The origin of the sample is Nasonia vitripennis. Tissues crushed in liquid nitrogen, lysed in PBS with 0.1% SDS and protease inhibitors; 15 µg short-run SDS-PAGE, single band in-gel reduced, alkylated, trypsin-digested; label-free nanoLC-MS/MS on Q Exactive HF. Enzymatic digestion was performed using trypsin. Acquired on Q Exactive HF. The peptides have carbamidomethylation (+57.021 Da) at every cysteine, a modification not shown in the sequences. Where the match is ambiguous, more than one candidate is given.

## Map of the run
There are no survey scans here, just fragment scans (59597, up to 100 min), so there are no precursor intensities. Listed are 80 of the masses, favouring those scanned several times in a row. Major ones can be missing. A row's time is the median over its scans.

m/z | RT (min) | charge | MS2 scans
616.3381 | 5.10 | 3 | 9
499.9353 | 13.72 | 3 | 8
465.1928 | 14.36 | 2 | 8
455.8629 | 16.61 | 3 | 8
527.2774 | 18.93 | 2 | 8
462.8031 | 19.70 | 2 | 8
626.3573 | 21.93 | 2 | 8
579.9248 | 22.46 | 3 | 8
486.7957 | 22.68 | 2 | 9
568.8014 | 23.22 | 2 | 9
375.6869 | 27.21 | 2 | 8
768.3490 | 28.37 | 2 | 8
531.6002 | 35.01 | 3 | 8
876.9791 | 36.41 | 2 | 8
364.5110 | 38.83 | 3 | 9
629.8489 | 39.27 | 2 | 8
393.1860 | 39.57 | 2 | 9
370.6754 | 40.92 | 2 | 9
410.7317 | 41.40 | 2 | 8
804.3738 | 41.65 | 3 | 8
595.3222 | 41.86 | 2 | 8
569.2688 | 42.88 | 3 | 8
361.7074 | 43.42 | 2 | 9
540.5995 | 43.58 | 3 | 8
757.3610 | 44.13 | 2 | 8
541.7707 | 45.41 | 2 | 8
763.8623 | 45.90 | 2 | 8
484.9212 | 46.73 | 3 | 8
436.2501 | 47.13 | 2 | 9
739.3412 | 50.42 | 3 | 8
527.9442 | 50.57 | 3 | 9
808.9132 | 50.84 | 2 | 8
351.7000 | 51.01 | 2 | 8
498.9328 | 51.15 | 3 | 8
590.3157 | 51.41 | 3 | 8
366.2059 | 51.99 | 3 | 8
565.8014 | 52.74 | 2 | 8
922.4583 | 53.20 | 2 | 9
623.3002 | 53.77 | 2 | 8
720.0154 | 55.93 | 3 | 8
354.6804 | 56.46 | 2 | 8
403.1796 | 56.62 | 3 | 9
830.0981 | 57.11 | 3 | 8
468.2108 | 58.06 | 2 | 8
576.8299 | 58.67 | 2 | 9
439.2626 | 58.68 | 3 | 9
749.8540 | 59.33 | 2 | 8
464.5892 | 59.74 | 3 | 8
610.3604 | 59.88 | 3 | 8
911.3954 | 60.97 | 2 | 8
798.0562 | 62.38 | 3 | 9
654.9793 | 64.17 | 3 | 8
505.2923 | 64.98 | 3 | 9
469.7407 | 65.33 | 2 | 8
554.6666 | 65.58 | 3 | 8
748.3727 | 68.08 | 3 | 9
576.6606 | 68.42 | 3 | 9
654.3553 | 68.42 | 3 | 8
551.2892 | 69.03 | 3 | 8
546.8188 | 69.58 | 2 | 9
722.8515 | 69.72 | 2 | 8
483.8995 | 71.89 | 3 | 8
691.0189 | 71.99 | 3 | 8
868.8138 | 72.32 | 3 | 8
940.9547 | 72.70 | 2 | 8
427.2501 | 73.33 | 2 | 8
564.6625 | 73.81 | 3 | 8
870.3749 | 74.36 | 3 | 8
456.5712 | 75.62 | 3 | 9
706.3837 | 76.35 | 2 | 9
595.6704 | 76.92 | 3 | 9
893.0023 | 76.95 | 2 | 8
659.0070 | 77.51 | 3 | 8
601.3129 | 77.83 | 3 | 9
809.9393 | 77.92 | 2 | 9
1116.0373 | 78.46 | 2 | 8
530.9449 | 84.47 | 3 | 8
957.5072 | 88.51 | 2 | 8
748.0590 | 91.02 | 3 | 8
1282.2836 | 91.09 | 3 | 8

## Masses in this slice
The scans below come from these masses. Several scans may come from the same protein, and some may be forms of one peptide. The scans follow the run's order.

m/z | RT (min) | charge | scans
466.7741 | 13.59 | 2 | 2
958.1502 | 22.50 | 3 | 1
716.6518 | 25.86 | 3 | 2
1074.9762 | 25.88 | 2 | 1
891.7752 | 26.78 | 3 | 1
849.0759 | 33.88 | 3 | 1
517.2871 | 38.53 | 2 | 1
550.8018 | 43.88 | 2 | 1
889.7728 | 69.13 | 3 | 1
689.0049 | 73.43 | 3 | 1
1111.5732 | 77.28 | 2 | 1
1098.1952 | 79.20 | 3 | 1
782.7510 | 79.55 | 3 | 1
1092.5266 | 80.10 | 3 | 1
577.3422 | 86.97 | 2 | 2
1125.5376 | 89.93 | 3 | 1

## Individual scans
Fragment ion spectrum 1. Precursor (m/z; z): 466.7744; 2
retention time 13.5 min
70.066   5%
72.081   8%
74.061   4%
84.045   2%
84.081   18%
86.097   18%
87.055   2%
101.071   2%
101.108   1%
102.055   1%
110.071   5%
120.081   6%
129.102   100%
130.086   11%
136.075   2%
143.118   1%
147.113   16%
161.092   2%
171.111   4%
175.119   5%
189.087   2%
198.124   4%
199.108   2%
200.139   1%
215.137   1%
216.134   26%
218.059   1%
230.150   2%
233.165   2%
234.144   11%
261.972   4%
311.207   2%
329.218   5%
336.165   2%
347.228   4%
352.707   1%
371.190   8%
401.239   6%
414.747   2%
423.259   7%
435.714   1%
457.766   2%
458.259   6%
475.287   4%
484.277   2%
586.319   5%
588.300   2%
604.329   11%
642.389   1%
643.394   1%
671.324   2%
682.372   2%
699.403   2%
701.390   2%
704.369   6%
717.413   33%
Assignments: 147.113 (y1); 234.144 (y2); 347.228 (y3); 475.287 (y4); 604.329 (y5); 717.413 (y6); 423.259 (y7++); 216.134 (b2); 329.218 (b3); 458.259 (b4); 586.319 (b5); 699.403 (b6); 129.102 (y1-H2O); 130.086 (y1-NH3); 414.747 (y7-NH3++); 198.124 (b2-H2O); 199.108 (b2-NH3); 311.207 (b3-H2O); 682.372 (b6-NH3); 457.766 (precursor-H2O++); 371.190 (internal-LEQ); 484.277 (internal-LEQI); 84.045 (imm. E-H2O); 84.081 (imm. K-NH3); 86.097 (imm. L/I); 101.071 (imm. Q); 101.108 (imm. K); 102.055 (imm. E)
Proposed peptide: SKLEQISK
Conf.: 99%
Protein: Eukaryotic translation initiation factor 2A (A0A7M6UUZ8)

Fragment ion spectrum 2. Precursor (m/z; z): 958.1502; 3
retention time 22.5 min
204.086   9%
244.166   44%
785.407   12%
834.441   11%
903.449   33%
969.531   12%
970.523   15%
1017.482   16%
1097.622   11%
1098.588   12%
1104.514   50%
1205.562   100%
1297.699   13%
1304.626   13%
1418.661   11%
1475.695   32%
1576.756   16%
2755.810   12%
Assignments: 244.166 (y2); 903.449 (y9); 1017.482 (y10); 1104.514 (y11); 1205.562 (y12); 1304.626 (y13); 1418.661 (y14); 1475.695 (y15); 1576.756 (y16); 785.407 (b7); 969.531 (b9); 834.441 (b16++)
Proposed peptide: AKKEQEAALQAQTGNVTSNGQTNSTAPK
Conf.: 90%
Protein: Eukaryotic translation initiation factor 2A (A0A7M6UUZ8)

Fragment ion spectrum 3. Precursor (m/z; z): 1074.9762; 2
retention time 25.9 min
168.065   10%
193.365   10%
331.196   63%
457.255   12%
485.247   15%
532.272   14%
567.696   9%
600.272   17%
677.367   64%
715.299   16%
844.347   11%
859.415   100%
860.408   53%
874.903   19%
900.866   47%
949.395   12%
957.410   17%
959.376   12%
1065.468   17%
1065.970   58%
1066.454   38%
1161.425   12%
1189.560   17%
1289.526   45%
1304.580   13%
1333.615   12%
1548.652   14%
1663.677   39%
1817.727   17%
Assignments: 331.196 (y3); 532.272 (y5); 859.415 (y8); 1189.560 (y11); 1304.580 (y12); 1548.652 (y14); 1663.677 (y15); 900.866 (y16++); 957.410 (y17++); 485.247 (b4); 600.272 (b5); 715.299 (b6); 844.347 (b7); 959.376 (b8); 1161.425 (b10); 1289.526 (b11); 1817.727 (b16); 949.395 (b17-NH3++); 457.255 (a4); 1065.468 (precursor-H2O++); 1065.970 (precursor-NH3++)
Proposed peptide: FSLHDDEDDSKPTESNPSK isolated at M+1
Conf.: 99%
Protein: Eukaryotic translation initiation factor 2A (A0A7M6UUZ8)

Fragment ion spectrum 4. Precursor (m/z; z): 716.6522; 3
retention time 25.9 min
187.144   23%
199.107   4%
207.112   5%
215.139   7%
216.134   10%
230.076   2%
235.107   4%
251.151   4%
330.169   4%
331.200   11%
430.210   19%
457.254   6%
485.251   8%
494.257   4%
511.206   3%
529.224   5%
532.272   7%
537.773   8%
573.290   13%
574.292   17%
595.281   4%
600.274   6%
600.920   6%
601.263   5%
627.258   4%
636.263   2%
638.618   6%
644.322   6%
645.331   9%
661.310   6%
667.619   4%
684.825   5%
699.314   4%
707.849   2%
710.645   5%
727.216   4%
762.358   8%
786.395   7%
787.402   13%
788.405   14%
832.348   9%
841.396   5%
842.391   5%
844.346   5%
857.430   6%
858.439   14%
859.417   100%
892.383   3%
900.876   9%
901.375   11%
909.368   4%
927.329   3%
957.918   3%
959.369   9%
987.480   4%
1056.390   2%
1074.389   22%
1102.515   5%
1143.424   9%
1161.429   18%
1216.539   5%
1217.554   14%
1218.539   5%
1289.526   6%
Assignments: 331.200 (y3); 532.272 (y5); 661.310 (y6); 762.358 (y7); 859.417 (y8); 430.210 (y8++); 494.257 (y9++); 537.773 (y10++); 595.281 (y11++); 832.348 (y15++); 900.876 (y16++); 600.920 (y16+++); 638.618 (y17+++); 235.107 (b2); 485.251 (b4); 600.274 (b5); 844.346 (b7); 959.369 (b8); 1074.389 (b9); 1161.429 (b10); 1289.526 (b11); 909.368 (b16++); 216.134 (y2-H2O); 841.396 (y8-H2O); 842.391 (y8-NH3); 1056.390 (b9-H2O); 1143.424 (b10-H2O); 636.263 (b11-H2O++); 207.112 (a2); 457.254 (a4); 710.645 (precursor-H2O+++); 199.107 (internal-PT); 251.151 (internal-LH); 529.224 (internal-PTESN); 901.375 (y16++ M+1)
Proposed peptide: FSLHDDEDDSKPTESNPSK
Conf.: 99%
Protein: Eukaryotic translation initiation factor 2A (A0A7M6UUZ8)
Likely also present: TLDNEAAAAPAEEK, charge 2, m/z 715.34; its peaks: 215.139 (b2); 573.290 (y5); 644.322 (y6); 786.395 (y8); 857.430 (y9)

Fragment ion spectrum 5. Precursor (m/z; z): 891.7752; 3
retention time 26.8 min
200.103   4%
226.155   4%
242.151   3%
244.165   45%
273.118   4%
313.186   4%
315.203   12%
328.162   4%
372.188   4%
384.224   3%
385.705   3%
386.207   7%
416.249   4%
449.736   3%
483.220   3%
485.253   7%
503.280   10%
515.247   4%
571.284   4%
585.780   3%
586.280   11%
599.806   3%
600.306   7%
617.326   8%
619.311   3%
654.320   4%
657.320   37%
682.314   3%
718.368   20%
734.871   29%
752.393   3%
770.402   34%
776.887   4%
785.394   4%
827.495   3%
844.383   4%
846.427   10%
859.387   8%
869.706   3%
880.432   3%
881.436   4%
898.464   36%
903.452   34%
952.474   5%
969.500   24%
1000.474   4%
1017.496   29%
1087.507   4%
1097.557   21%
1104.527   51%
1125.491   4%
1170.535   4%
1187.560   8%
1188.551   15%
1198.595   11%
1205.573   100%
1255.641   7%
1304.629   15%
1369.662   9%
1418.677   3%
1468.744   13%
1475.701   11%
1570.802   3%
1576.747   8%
Compared with scan 2, this peptide measures about 199.12 Da lighter. Recurring here: scan 2's y9, y10, y11, y12, y13, y14, y15 and y16. Moved by the same mass, divided by the ion's charge: scan 2's b7 to 586.280 (b5 here), b9 to 770.402 (b7 here), b16++ to 734.871 (b14++ here).
Assignments: 244.165 (y2); 315.203 (y3); 416.249 (y4); 503.280 (y5); 617.326 (y6); 718.368 (y7); 846.427 (y8); 903.452 (y9); 1017.496 (y10); 1104.527 (y11); 1205.573 (y12); 1304.629 (y13); 1418.677 (y14); 1475.701 (y15); 1576.747 (y16); 952.474 (y19++); 386.207 (b3); 515.247 (b4); 586.280 (b5); 657.320 (b6); 770.402 (b7); 385.705 (b7++); 898.464 (b8); 449.736 (b8++); 969.500 (b9); 485.253 (b9++); 1097.557 (b10); 1198.595 (b11); 599.806 (b11++); 1255.641 (b12); 1369.662 (b13); 1468.744 (b14); 734.871 (b14++); 785.394 (b15++); 226.155 (y2-H2O); 600.306 (y6-NH3); 1000.474 (y10-NH3); 1087.507 (y11-NH3); 1187.560 (y12-H2O); 1188.551 (y12-NH3); 844.383 (y17-NH3++); 752.393 (b7-H2O); 881.436 (b8-NH3); 619.311 (b12-H2O++); 776.887 (b15-NH3++); 200.103 (internal-QA); 242.151 (internal-LQ); 273.118 (internal-TGN); 313.186 (internal-ALQ); 328.162 (internal-QAQ); 372.188 (internal-TGNV); 384.224 (internal-AALQ)
Proposed peptide: KEQEAALQAQTGNVTSNGQTNSTAPK
Conf.: 99%
Protein: Eukaryotic translation initiation factor 2A (A0A7M6UUZ8)

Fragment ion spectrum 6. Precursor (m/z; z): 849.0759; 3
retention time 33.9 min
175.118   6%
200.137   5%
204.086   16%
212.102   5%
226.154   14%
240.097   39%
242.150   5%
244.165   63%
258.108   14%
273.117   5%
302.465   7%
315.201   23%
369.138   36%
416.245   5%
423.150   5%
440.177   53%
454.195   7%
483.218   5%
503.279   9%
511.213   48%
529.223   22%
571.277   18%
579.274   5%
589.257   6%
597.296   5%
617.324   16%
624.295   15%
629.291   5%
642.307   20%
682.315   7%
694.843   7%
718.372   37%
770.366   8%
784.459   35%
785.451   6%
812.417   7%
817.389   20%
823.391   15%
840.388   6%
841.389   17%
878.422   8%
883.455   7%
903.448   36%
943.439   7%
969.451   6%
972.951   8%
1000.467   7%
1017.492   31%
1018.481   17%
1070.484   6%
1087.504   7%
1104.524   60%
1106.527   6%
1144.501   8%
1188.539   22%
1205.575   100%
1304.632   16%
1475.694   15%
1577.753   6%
Against scan 5, this peptide measures about 128.10 Da lighter. The peaks in common include that scan's y6, y7, y9, y10, y11, y12, y13 and y15. Moved by the same mass: that scan's b3 to 258.108 (b2 here), b6 to 529.223 (b5 here), b7 to 642.307 (b6 here), b8 to 770.366 (b7 here), b9 to 841.389 (b8 here).
Assignments: 244.165 (y2); 315.201 (y3); 416.245 (y4); 503.279 (y5); 617.324 (y6); 718.372 (y7); 903.448 (y9); 1017.492 (y10); 1104.524 (y11); 1205.575 (y12); 1304.632 (y13); 1475.694 (y15); 258.108 (b2); 529.223 (b5); 642.307 (b6); 770.366 (b7); 841.389 (b8); 969.451 (b9); 226.154 (y2-H2O); 1000.467 (y10-NH3); 1087.504 (y11-NH3); 1188.539 (y12-NH3); 943.439 (y19-H2O++); 240.097 (b2-H2O); 369.138 (b3-H2O); 440.177 (b4-H2O); 511.213 (b5-H2O); 624.295 (b6-H2O); 823.391 (b8-H2O); 242.150 (internal-LQ); 273.117 (internal-TGN)
Proposed peptide: EQEAALQAQTGNVTSNGQTNSTAPK
Conf.: 99%
Protein: Eukaryotic translation initiation factor 2A (A0A7M6UUZ8)

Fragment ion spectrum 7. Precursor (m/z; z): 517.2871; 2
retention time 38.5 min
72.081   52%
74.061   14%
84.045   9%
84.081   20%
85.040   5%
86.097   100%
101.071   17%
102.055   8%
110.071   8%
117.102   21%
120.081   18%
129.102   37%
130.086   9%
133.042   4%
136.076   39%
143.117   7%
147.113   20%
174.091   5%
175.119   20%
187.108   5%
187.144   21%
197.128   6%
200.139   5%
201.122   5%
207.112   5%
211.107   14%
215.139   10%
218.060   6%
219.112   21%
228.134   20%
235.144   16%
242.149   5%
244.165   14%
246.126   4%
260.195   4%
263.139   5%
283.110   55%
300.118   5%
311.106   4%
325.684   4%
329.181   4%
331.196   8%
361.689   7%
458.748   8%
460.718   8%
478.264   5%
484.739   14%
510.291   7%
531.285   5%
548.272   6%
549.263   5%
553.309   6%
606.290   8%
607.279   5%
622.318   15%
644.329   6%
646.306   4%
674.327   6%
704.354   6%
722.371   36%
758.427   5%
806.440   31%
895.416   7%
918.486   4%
Assignments: 147.113 (y1); 244.165 (y2); 331.196 (y3); 478.264 (y4); 806.440 (y7); 228.134 (b2); 129.102 (y1-H2O); 130.086 (y1-NH3); 458.748 (y8-H2O++); 211.107 (b2-NH3); 200.139 (a2); 329.181 (internal-QSI); 72.081 (imm. V); 84.045 (imm. Q-NH3); 84.081 (imm. K-NH3); 86.097 (imm. L/I); 101.071 (imm. Q); 120.081 (imm. F)
Proposed peptide: VQSIQFSPK
Conf.: 99%
Protein: Eukaryotic translation initiation factor 2A (A0A7M6UUZ8)

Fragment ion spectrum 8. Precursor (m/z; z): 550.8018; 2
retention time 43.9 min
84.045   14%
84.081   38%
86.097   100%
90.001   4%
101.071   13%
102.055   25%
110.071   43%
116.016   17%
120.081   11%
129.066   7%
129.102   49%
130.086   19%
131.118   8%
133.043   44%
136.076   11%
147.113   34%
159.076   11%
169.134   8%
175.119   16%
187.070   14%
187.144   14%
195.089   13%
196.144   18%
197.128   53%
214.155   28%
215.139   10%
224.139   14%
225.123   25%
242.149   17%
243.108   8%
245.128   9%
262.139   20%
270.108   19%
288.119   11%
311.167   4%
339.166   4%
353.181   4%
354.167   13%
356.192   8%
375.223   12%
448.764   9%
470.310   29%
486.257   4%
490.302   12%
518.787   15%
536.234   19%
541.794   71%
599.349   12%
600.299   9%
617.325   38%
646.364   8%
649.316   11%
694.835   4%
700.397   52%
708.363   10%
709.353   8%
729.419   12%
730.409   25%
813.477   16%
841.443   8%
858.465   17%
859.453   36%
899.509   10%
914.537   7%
Assignments: 147.113 (y1); 262.139 (y2); 375.223 (y3); 617.325 (y5); 730.409 (y6); 859.453 (y7); 242.149 (b2); 129.102 (y1-H2O); 130.086 (y1-NH3); 486.257 (y4-NH3); 600.299 (y5-NH3); 841.443 (y7-H2O); 224.139 (b2-H2O); 225.123 (b2-NH3); 353.181 (b3-H2O); 354.167 (b3-NH3); 708.363 (b6-H2O); 709.353 (b6-NH3); 101.071 (a1); 214.155 (a2); 541.794 (precursor-H2O++); 243.108 (internal-NQ); 356.192 (internal-INQ); 84.045 (imm. E-H2O); 84.081 (imm. K-NH3); 86.097 (imm. L/I); 102.055 (imm. E)
Proposed peptide: QLEINQLDK
Conf.: 99%
Protein: Eukaryotic translation initiation factor 2A (A0A7M6UUZ8)

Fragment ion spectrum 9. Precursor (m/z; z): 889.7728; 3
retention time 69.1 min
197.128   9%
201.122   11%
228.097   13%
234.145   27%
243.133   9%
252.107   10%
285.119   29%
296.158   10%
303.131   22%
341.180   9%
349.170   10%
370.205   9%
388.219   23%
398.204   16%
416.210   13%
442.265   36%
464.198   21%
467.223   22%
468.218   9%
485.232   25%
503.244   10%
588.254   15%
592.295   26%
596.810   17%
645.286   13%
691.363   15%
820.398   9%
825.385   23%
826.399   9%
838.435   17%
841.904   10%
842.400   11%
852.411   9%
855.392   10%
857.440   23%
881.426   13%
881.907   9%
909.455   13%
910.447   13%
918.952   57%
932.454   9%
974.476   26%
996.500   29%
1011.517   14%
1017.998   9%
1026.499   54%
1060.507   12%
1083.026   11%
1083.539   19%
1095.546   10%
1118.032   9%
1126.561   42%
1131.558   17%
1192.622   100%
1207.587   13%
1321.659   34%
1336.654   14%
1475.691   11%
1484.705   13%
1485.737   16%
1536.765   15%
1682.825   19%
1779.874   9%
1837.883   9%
Assignments: 234.145 (y2); 349.170 (y3); 464.198 (y4); 592.295 (y5); 691.363 (y6); 838.435 (y7); 909.455 (y8); 996.500 (y9); 1095.546 (y10); 1192.622 (y11); 596.810 (y11++); 1321.659 (y12); 1484.705 (y13); 1682.825 (y15); 841.904 (y15++); 1779.874 (y16); 918.952 (y17++); 1026.499 (y19++); 1083.026 (y20++); 1126.561 (y21++); 303.131 (b4); 416.210 (b5); 503.244 (b6); 1475.691 (b15); 881.426 (y16-H2O++); 910.447 (y17-NH3++); 974.476 (y18-NH3++); 1017.998 (y19-NH3++); 1118.032 (y21-NH3++); 228.097 (b3-H2O); 285.119 (b4-H2O); 398.204 (b5-H2O); 485.232 (b6-H2O); 388.219 (a5); 197.128 (internal-PV); 201.122 (internal-IS); 296.158 (internal-PPT); 842.400 (y15++ M+1)
Proposed peptide: GSTGISISQGPPTYEPVSAFVKDDSK
Conf.: 99%
Protein: Eukaryotic translation initiation factor 2A (A0A7M6UUZ8)

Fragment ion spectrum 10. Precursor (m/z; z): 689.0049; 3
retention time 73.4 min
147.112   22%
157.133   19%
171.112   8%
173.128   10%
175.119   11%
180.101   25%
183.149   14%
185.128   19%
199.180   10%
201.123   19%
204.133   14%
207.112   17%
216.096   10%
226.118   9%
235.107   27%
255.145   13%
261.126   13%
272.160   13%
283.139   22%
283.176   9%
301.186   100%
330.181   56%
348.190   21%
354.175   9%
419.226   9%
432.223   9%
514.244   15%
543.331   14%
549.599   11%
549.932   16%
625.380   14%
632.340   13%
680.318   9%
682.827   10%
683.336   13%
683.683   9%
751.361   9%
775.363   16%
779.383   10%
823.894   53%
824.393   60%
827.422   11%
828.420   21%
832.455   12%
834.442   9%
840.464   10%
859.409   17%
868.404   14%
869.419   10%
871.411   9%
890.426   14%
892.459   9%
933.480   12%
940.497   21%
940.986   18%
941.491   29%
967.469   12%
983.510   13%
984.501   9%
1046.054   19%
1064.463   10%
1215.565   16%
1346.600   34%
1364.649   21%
Assignments: 147.112 (y1); 204.133 (y2); 301.186 (y3); 432.223 (y4); 868.404 (y7); 967.469 (y8); 1364.649 (y11); 682.827 (y11++); 775.363 (y14++); 823.894 (y15++); 859.409 (y16++); 235.107 (b2); 348.190 (b3); 419.226 (b4); 283.176 (y3-H2O); 330.181 (b3-H2O); 207.112 (a2); 226.118 (internal-APG); 272.160 (internal-SIA); 283.139 (internal-APGG); 824.393 (y15++ M+1)
Proposed peptide: FSIAPGGAPYHVLCYMPGK
Conf.: 99%
Protein: Eukaryotic translation initiation factor 2A (A0A7M6UUZ8)

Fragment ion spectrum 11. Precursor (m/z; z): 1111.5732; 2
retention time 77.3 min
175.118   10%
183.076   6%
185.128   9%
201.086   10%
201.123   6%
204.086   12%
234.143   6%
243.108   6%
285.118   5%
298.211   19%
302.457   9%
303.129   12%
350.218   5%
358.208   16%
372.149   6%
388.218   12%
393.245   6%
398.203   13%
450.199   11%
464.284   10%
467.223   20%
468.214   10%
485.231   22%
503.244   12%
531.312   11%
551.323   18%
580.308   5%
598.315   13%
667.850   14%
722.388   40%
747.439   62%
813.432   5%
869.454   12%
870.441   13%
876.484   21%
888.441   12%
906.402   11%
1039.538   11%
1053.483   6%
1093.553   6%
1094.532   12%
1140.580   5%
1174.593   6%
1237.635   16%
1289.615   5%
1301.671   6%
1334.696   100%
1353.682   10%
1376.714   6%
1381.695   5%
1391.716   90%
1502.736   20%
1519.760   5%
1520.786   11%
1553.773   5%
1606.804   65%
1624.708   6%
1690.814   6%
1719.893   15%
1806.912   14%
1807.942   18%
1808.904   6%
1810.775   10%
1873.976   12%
Compared with scan 9, the neutral mass is about 445.16 Da lighter. The peaks in common include that scan's b4 and b6. Moved by the same mass: that scan's y8 to 464.284 (y4 here), y9 to 551.323 (y5 here), y11 to 747.439 (y7 here), y12 to 876.484 (y8 here), y13 to 1039.538 (y9 here).
Assignments: 393.245 (y3); 464.284 (y4); 551.323 (y5); 747.439 (y7); 876.484 (y8); 1039.538 (y9); 1140.580 (y10); 1237.635 (y11); 1334.696 (y12); 667.850 (y12++); 1391.716 (y13); 1519.760 (y14); 1606.804 (y15); 1719.893 (y16); 1806.912 (y17); 303.129 (b4); 503.244 (b6); 888.441 (b10); 1502.736 (y14-NH3); 285.118 (b4-H2O); 398.203 (b5-H2O); 485.231 (b6-H2O); 598.315 (b7-H2O); 870.441 (b10-H2O); 201.123 (internal-IS)
Proposed peptide: GSTGISISQGPPTYEPVSAFVK
Conf.: 99%
Protein: Eukaryotic translation initiation factor 2A (A0A7M6UUZ8)

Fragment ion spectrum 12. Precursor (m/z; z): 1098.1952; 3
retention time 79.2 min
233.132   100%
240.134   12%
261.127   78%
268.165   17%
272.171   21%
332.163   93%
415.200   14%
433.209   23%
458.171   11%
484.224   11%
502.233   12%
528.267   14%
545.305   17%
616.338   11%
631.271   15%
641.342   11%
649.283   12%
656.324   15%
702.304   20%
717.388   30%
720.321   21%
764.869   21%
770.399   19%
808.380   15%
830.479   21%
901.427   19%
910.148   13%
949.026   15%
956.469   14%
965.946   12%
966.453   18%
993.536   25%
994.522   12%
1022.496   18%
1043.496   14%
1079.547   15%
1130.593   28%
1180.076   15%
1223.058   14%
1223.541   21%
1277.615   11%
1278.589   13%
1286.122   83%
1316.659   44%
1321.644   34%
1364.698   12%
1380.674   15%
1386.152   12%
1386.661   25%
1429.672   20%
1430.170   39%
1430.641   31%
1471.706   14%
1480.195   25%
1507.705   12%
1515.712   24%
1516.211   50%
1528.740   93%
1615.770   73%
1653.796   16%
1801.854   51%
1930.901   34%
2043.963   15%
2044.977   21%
Assignments: 272.171 (y2); 545.305 (y5); 616.338 (y6); 717.388 (y7); 830.479 (y8); 993.536 (y9); 1130.593 (y10); 1316.659 (y12); 1528.740 (y14); 764.869 (y14++); 1615.770 (y15); 808.380 (y15++); 1801.854 (y16); 901.427 (y16++); 1930.901 (y17); 965.946 (y17++); 2043.963 (y18); 1022.496 (y18++); 1180.076 (y21++); 1286.122 (y23++); 1321.644 (y24++); 1386.152 (y25++); 1429.672 (y26++); 1480.195 (y27++); 1515.712 (y28++); 261.127 (b2); 332.163 (b3); 433.209 (b4); 649.283 (b6); 720.321 (b7); 1277.615 (y23-NH3++); 268.165 (b3-CH4SO); 415.200 (b4-H2O); 502.233 (b5-H2O); 631.271 (b6-H2O); 656.324 (b7-CH4SO); 702.304 (b7-H2O); 1471.706 (b14-H2O); 1278.589 (b23-H2O++); 233.132 (a2); 528.267 (internal-PDTTL); 966.453 (y17++ M+1); 1386.661 (y25++ M+1); 1430.170 (y26++ M+1); 1516.211 (y28++ M+1); 2044.977 (y18 M+1)
Proposed peptide: M[+15.9949]IATSEAPDTTLLEWSPDGEHYITATTAPR isolated at M+2
Conf.: 99%
Protein: Eukaryotic translation initiation factor 2A (A0A7M6UUZ8)

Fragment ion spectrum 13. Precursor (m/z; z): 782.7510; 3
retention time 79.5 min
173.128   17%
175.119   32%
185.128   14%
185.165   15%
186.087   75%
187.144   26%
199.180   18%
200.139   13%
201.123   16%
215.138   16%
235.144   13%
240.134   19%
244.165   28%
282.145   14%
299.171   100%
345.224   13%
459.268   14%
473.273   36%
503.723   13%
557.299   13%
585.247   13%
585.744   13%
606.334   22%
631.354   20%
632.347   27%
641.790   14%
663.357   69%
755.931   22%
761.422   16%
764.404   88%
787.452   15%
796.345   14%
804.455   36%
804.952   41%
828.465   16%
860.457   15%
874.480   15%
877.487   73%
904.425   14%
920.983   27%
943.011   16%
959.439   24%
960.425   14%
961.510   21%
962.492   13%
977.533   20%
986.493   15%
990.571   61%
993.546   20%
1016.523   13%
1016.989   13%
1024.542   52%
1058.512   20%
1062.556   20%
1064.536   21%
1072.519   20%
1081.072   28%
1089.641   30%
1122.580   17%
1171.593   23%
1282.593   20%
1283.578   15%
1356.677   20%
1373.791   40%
Assignments: 175.119 (y1); 459.268 (y4); 606.334 (y5); 663.357 (y6); 764.404 (y7); 877.487 (y8); 990.571 (y9); 1089.641 (y10); 1373.791 (y13); 755.931 (y14++); 804.455 (y15++); 943.011 (y17++); 1024.542 (y18++); 1081.072 (y19++); 186.087 (b2); 299.171 (b3); 1356.677 (b12); 860.457 (y8-NH3); 282.145 (b3-NH3); 185.128 (internal-AI); 187.144 (internal-LT-CO); 215.138 (internal-LT); 804.952 (y15++ M+1)
Proposed peptide: NAIYYNPHGNIVILTGFGNLR
Conf.: 99%
Protein: Eukaryotic translation initiation factor 2A (A0A7M6UUZ8)

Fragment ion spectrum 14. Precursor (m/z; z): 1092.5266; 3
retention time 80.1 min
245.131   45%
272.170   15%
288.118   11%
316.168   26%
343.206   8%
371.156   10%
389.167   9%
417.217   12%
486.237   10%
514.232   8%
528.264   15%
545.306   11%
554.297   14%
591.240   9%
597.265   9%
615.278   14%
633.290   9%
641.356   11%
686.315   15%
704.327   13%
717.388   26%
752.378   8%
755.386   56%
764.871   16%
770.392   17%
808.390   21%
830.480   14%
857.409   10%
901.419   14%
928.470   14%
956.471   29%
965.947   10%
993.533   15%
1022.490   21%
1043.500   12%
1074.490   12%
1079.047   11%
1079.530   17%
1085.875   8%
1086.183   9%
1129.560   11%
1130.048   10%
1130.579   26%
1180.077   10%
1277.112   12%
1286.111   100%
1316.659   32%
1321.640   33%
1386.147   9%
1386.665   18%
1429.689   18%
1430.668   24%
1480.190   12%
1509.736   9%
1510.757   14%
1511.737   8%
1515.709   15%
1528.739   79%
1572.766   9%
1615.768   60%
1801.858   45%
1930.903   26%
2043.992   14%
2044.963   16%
Assignments: 272.170 (y2); 343.206 (y3); 545.306 (y5); 717.388 (y7); 830.480 (y8); 993.533 (y9); 1130.579 (y10); 1316.659 (y12); 1528.739 (y14); 764.871 (y14++); 1615.768 (y15); 808.390 (y15++); 1801.858 (y16); 901.419 (y16++); 1930.903 (y17); 965.947 (y17++); 2043.992 (y18); 1022.490 (y18++); 1079.047 (y19++); 1129.560 (y20++); 1180.077 (y21++); 1286.111 (y23++); 1321.640 (y24++); 1386.147 (y25++); 1429.689 (y26++); 1480.190 (y27++); 1515.709 (y28++); 245.131 (b2); 316.168 (b3); 417.217 (b4); 633.290 (b6); 704.327 (b7); 1510.757 (y14-H2O); 1511.737 (y14-NH3); 1277.112 (y23-H2O++); 486.237 (b5-H2O); 615.278 (b6-H2O); 686.315 (b7-H2O); 1086.183 (precursor-H2O+++); 288.118 (internal-SEA); 389.167 (internal-ATSE); 528.264 (internal-PDTTL)
Proposed peptide: MIATSEAPDTTLLEWSPDGEHYITATTAPR isolated at M+1
Conf.: 99%
Protein: Eukaryotic translation initiation factor 2A (A0A7M6UUZ8)

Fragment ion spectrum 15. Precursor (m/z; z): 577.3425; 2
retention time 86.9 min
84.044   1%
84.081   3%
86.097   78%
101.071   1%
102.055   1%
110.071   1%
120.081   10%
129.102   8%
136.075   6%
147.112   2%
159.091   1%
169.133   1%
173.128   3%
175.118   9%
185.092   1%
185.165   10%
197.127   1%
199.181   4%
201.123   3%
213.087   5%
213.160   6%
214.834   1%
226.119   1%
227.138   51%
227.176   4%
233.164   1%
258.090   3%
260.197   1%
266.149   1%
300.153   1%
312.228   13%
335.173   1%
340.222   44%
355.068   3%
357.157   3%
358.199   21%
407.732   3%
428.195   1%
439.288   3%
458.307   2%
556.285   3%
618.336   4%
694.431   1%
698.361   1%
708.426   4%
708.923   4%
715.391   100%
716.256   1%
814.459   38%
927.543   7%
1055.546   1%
Assignments: 175.118 (y1); 458.307 (y4); 618.336 (y5); 715.391 (y6); 358.199 (y6++); 814.459 (y7); 407.732 (y7++); 927.543 (y8); 227.138 (b2); 340.222 (b3); 439.288 (b4); 698.361 (y6-NH3); 312.228 (a3); 169.133 (internal-VP-CO); 185.165 (internal-IV-CO); 197.127 (internal-VP); 199.181 (internal-LI-CO); 213.160 (internal-IV); 227.176 (internal-LI); 258.090 (internal-PC); 357.157 (internal-VPC); 428.195 (internal-PCVA); 86.097 (imm. L/I)
Proposed peptide: [+42.0106]-ALIVPCVAIR
Conf.: 99%
Protein: Eukaryotic translation initiation factor 2A (A0A7M6UUZ8)

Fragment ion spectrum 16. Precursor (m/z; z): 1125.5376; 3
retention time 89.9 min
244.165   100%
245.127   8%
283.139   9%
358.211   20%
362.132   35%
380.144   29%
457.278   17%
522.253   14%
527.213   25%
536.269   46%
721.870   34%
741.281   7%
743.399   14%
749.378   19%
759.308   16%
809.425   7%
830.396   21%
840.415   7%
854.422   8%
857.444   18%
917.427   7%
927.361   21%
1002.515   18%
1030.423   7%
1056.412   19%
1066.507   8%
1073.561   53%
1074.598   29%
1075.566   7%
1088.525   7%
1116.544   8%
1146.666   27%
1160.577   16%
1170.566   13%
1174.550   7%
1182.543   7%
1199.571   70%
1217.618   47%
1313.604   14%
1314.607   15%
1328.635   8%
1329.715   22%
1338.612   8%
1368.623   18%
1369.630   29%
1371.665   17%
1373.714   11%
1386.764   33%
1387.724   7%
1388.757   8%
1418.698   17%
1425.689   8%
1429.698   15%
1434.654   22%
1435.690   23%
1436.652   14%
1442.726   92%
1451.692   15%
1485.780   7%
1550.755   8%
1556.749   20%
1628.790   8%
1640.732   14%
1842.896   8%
Assignments: 244.165 (y2); 522.253 (y4); 749.378 (y6); 1073.561 (y9); 1160.577 (y10); 1217.618 (y11); 1442.726 (y13); 721.870 (y13++); 1556.749 (y14); 1842.896 (y17); 380.144 (b3); 527.213 (b4); 759.308 (b6); 1328.635 (y12-NH3); 1425.689 (y13-NH3); 362.132 (b3-H2O); 741.281 (b6-H2O); 927.361 (b7-H2O); 1056.412 (b8-H2O); 245.127 (internal-PF); 283.139 (internal-ANP); 358.211 (internal-PFI); 457.278 (internal-PFIV)
Proposed peptide: DTYFMTWEPFIVSQANPQGSPNLNLYDPK isolated at M+2
Conf.: 90%
Protein: Eukaryotic translation initiation factor 2A (A0A7M6UUZ8)

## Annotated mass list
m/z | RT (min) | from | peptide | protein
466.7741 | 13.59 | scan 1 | SKLEQISK | Eukaryotic translation initiation factor 2A (A0A7M6UUZ8)
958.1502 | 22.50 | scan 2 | AKKEQEAALQAQTGNVTSNGQTNSTAPK | Eukaryotic translation initiation factor 2A (A0A7M6UUZ8)
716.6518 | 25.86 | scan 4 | FSLHDDEDDSKPTESNPSK | Eukaryotic translation initiation factor 2A (A0A7M6UUZ8)
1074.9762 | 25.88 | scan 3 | FSLHDDEDDSKPTESNPSK isolated at M+1 | Eukaryotic translation initiation factor 2A (A0A7M6UUZ8)
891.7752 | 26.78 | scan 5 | KEQEAALQAQTGNVTSNGQTNSTAPK | Eukaryotic translation initiation factor 2A (A0A7M6UUZ8)
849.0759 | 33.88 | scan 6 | EQEAALQAQTGNVTSNGQTNSTAPK | Eukaryotic translation initiation factor 2A (A0A7M6UUZ8)
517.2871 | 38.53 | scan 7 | VQSIQFSPK | Eukaryotic translation initiation factor 2A (A0A7M6UUZ8)
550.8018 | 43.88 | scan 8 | QLEINQLDK | Eukaryotic translation initiation factor 2A (A0A7M6UUZ8)
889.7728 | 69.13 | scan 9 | GSTGISISQGPPTYEPVSAFVKDDSK | Eukaryotic translation initiation factor 2A (A0A7M6UUZ8)
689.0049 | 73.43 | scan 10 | FSIAPGGAPYHVLCYMPGK | Eukaryotic translation initiation factor 2A (A0A7M6UUZ8)
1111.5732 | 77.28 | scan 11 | GSTGISISQGPPTYEPVSAFVK | Eukaryotic translation initiation factor 2A (A0A7M6UUZ8)
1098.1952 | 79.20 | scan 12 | M[+15.9949]IATSEAPDTTLLEWSPDGEHYITATTAPR isolated at M+2 | Eukaryotic translation initiation factor 2A (A0A7M6UUZ8)
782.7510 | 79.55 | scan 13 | NAIYYNPHGNIVILTGFGNLR | Eukaryotic translation initiation factor 2A (A0A7M6UUZ8)
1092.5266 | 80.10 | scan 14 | MIATSEAPDTTLLEWSPDGEHYITATTAPR isolated at M+1 | Eukaryotic translation initiation factor 2A (A0A7M6UUZ8)
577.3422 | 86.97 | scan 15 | [+42.0106]-ALIVPCVAIR | Eukaryotic translation initiation factor 2A (A0A7M6UUZ8)
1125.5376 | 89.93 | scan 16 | DTYFMTWEPFIVSQANPQGSPNLNLYDPK isolated at M+2 | Eukaryotic translation initiation factor 2A (A0A7M6UUZ8)

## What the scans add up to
- Scans 1, 2, 3, 4, 5, 6, 7, 8, 9, 10, 11, 12, 13, 14, 15 and 16: 14 peptides of Eukaryotic translation initiation factor 2A (A0A7M6UUZ8). These scans cover residues 2-37, 78-115, 173-191, 317-337, 350-379, 457-475, 489-516, 543-550 and 560-568 of its 584 residues.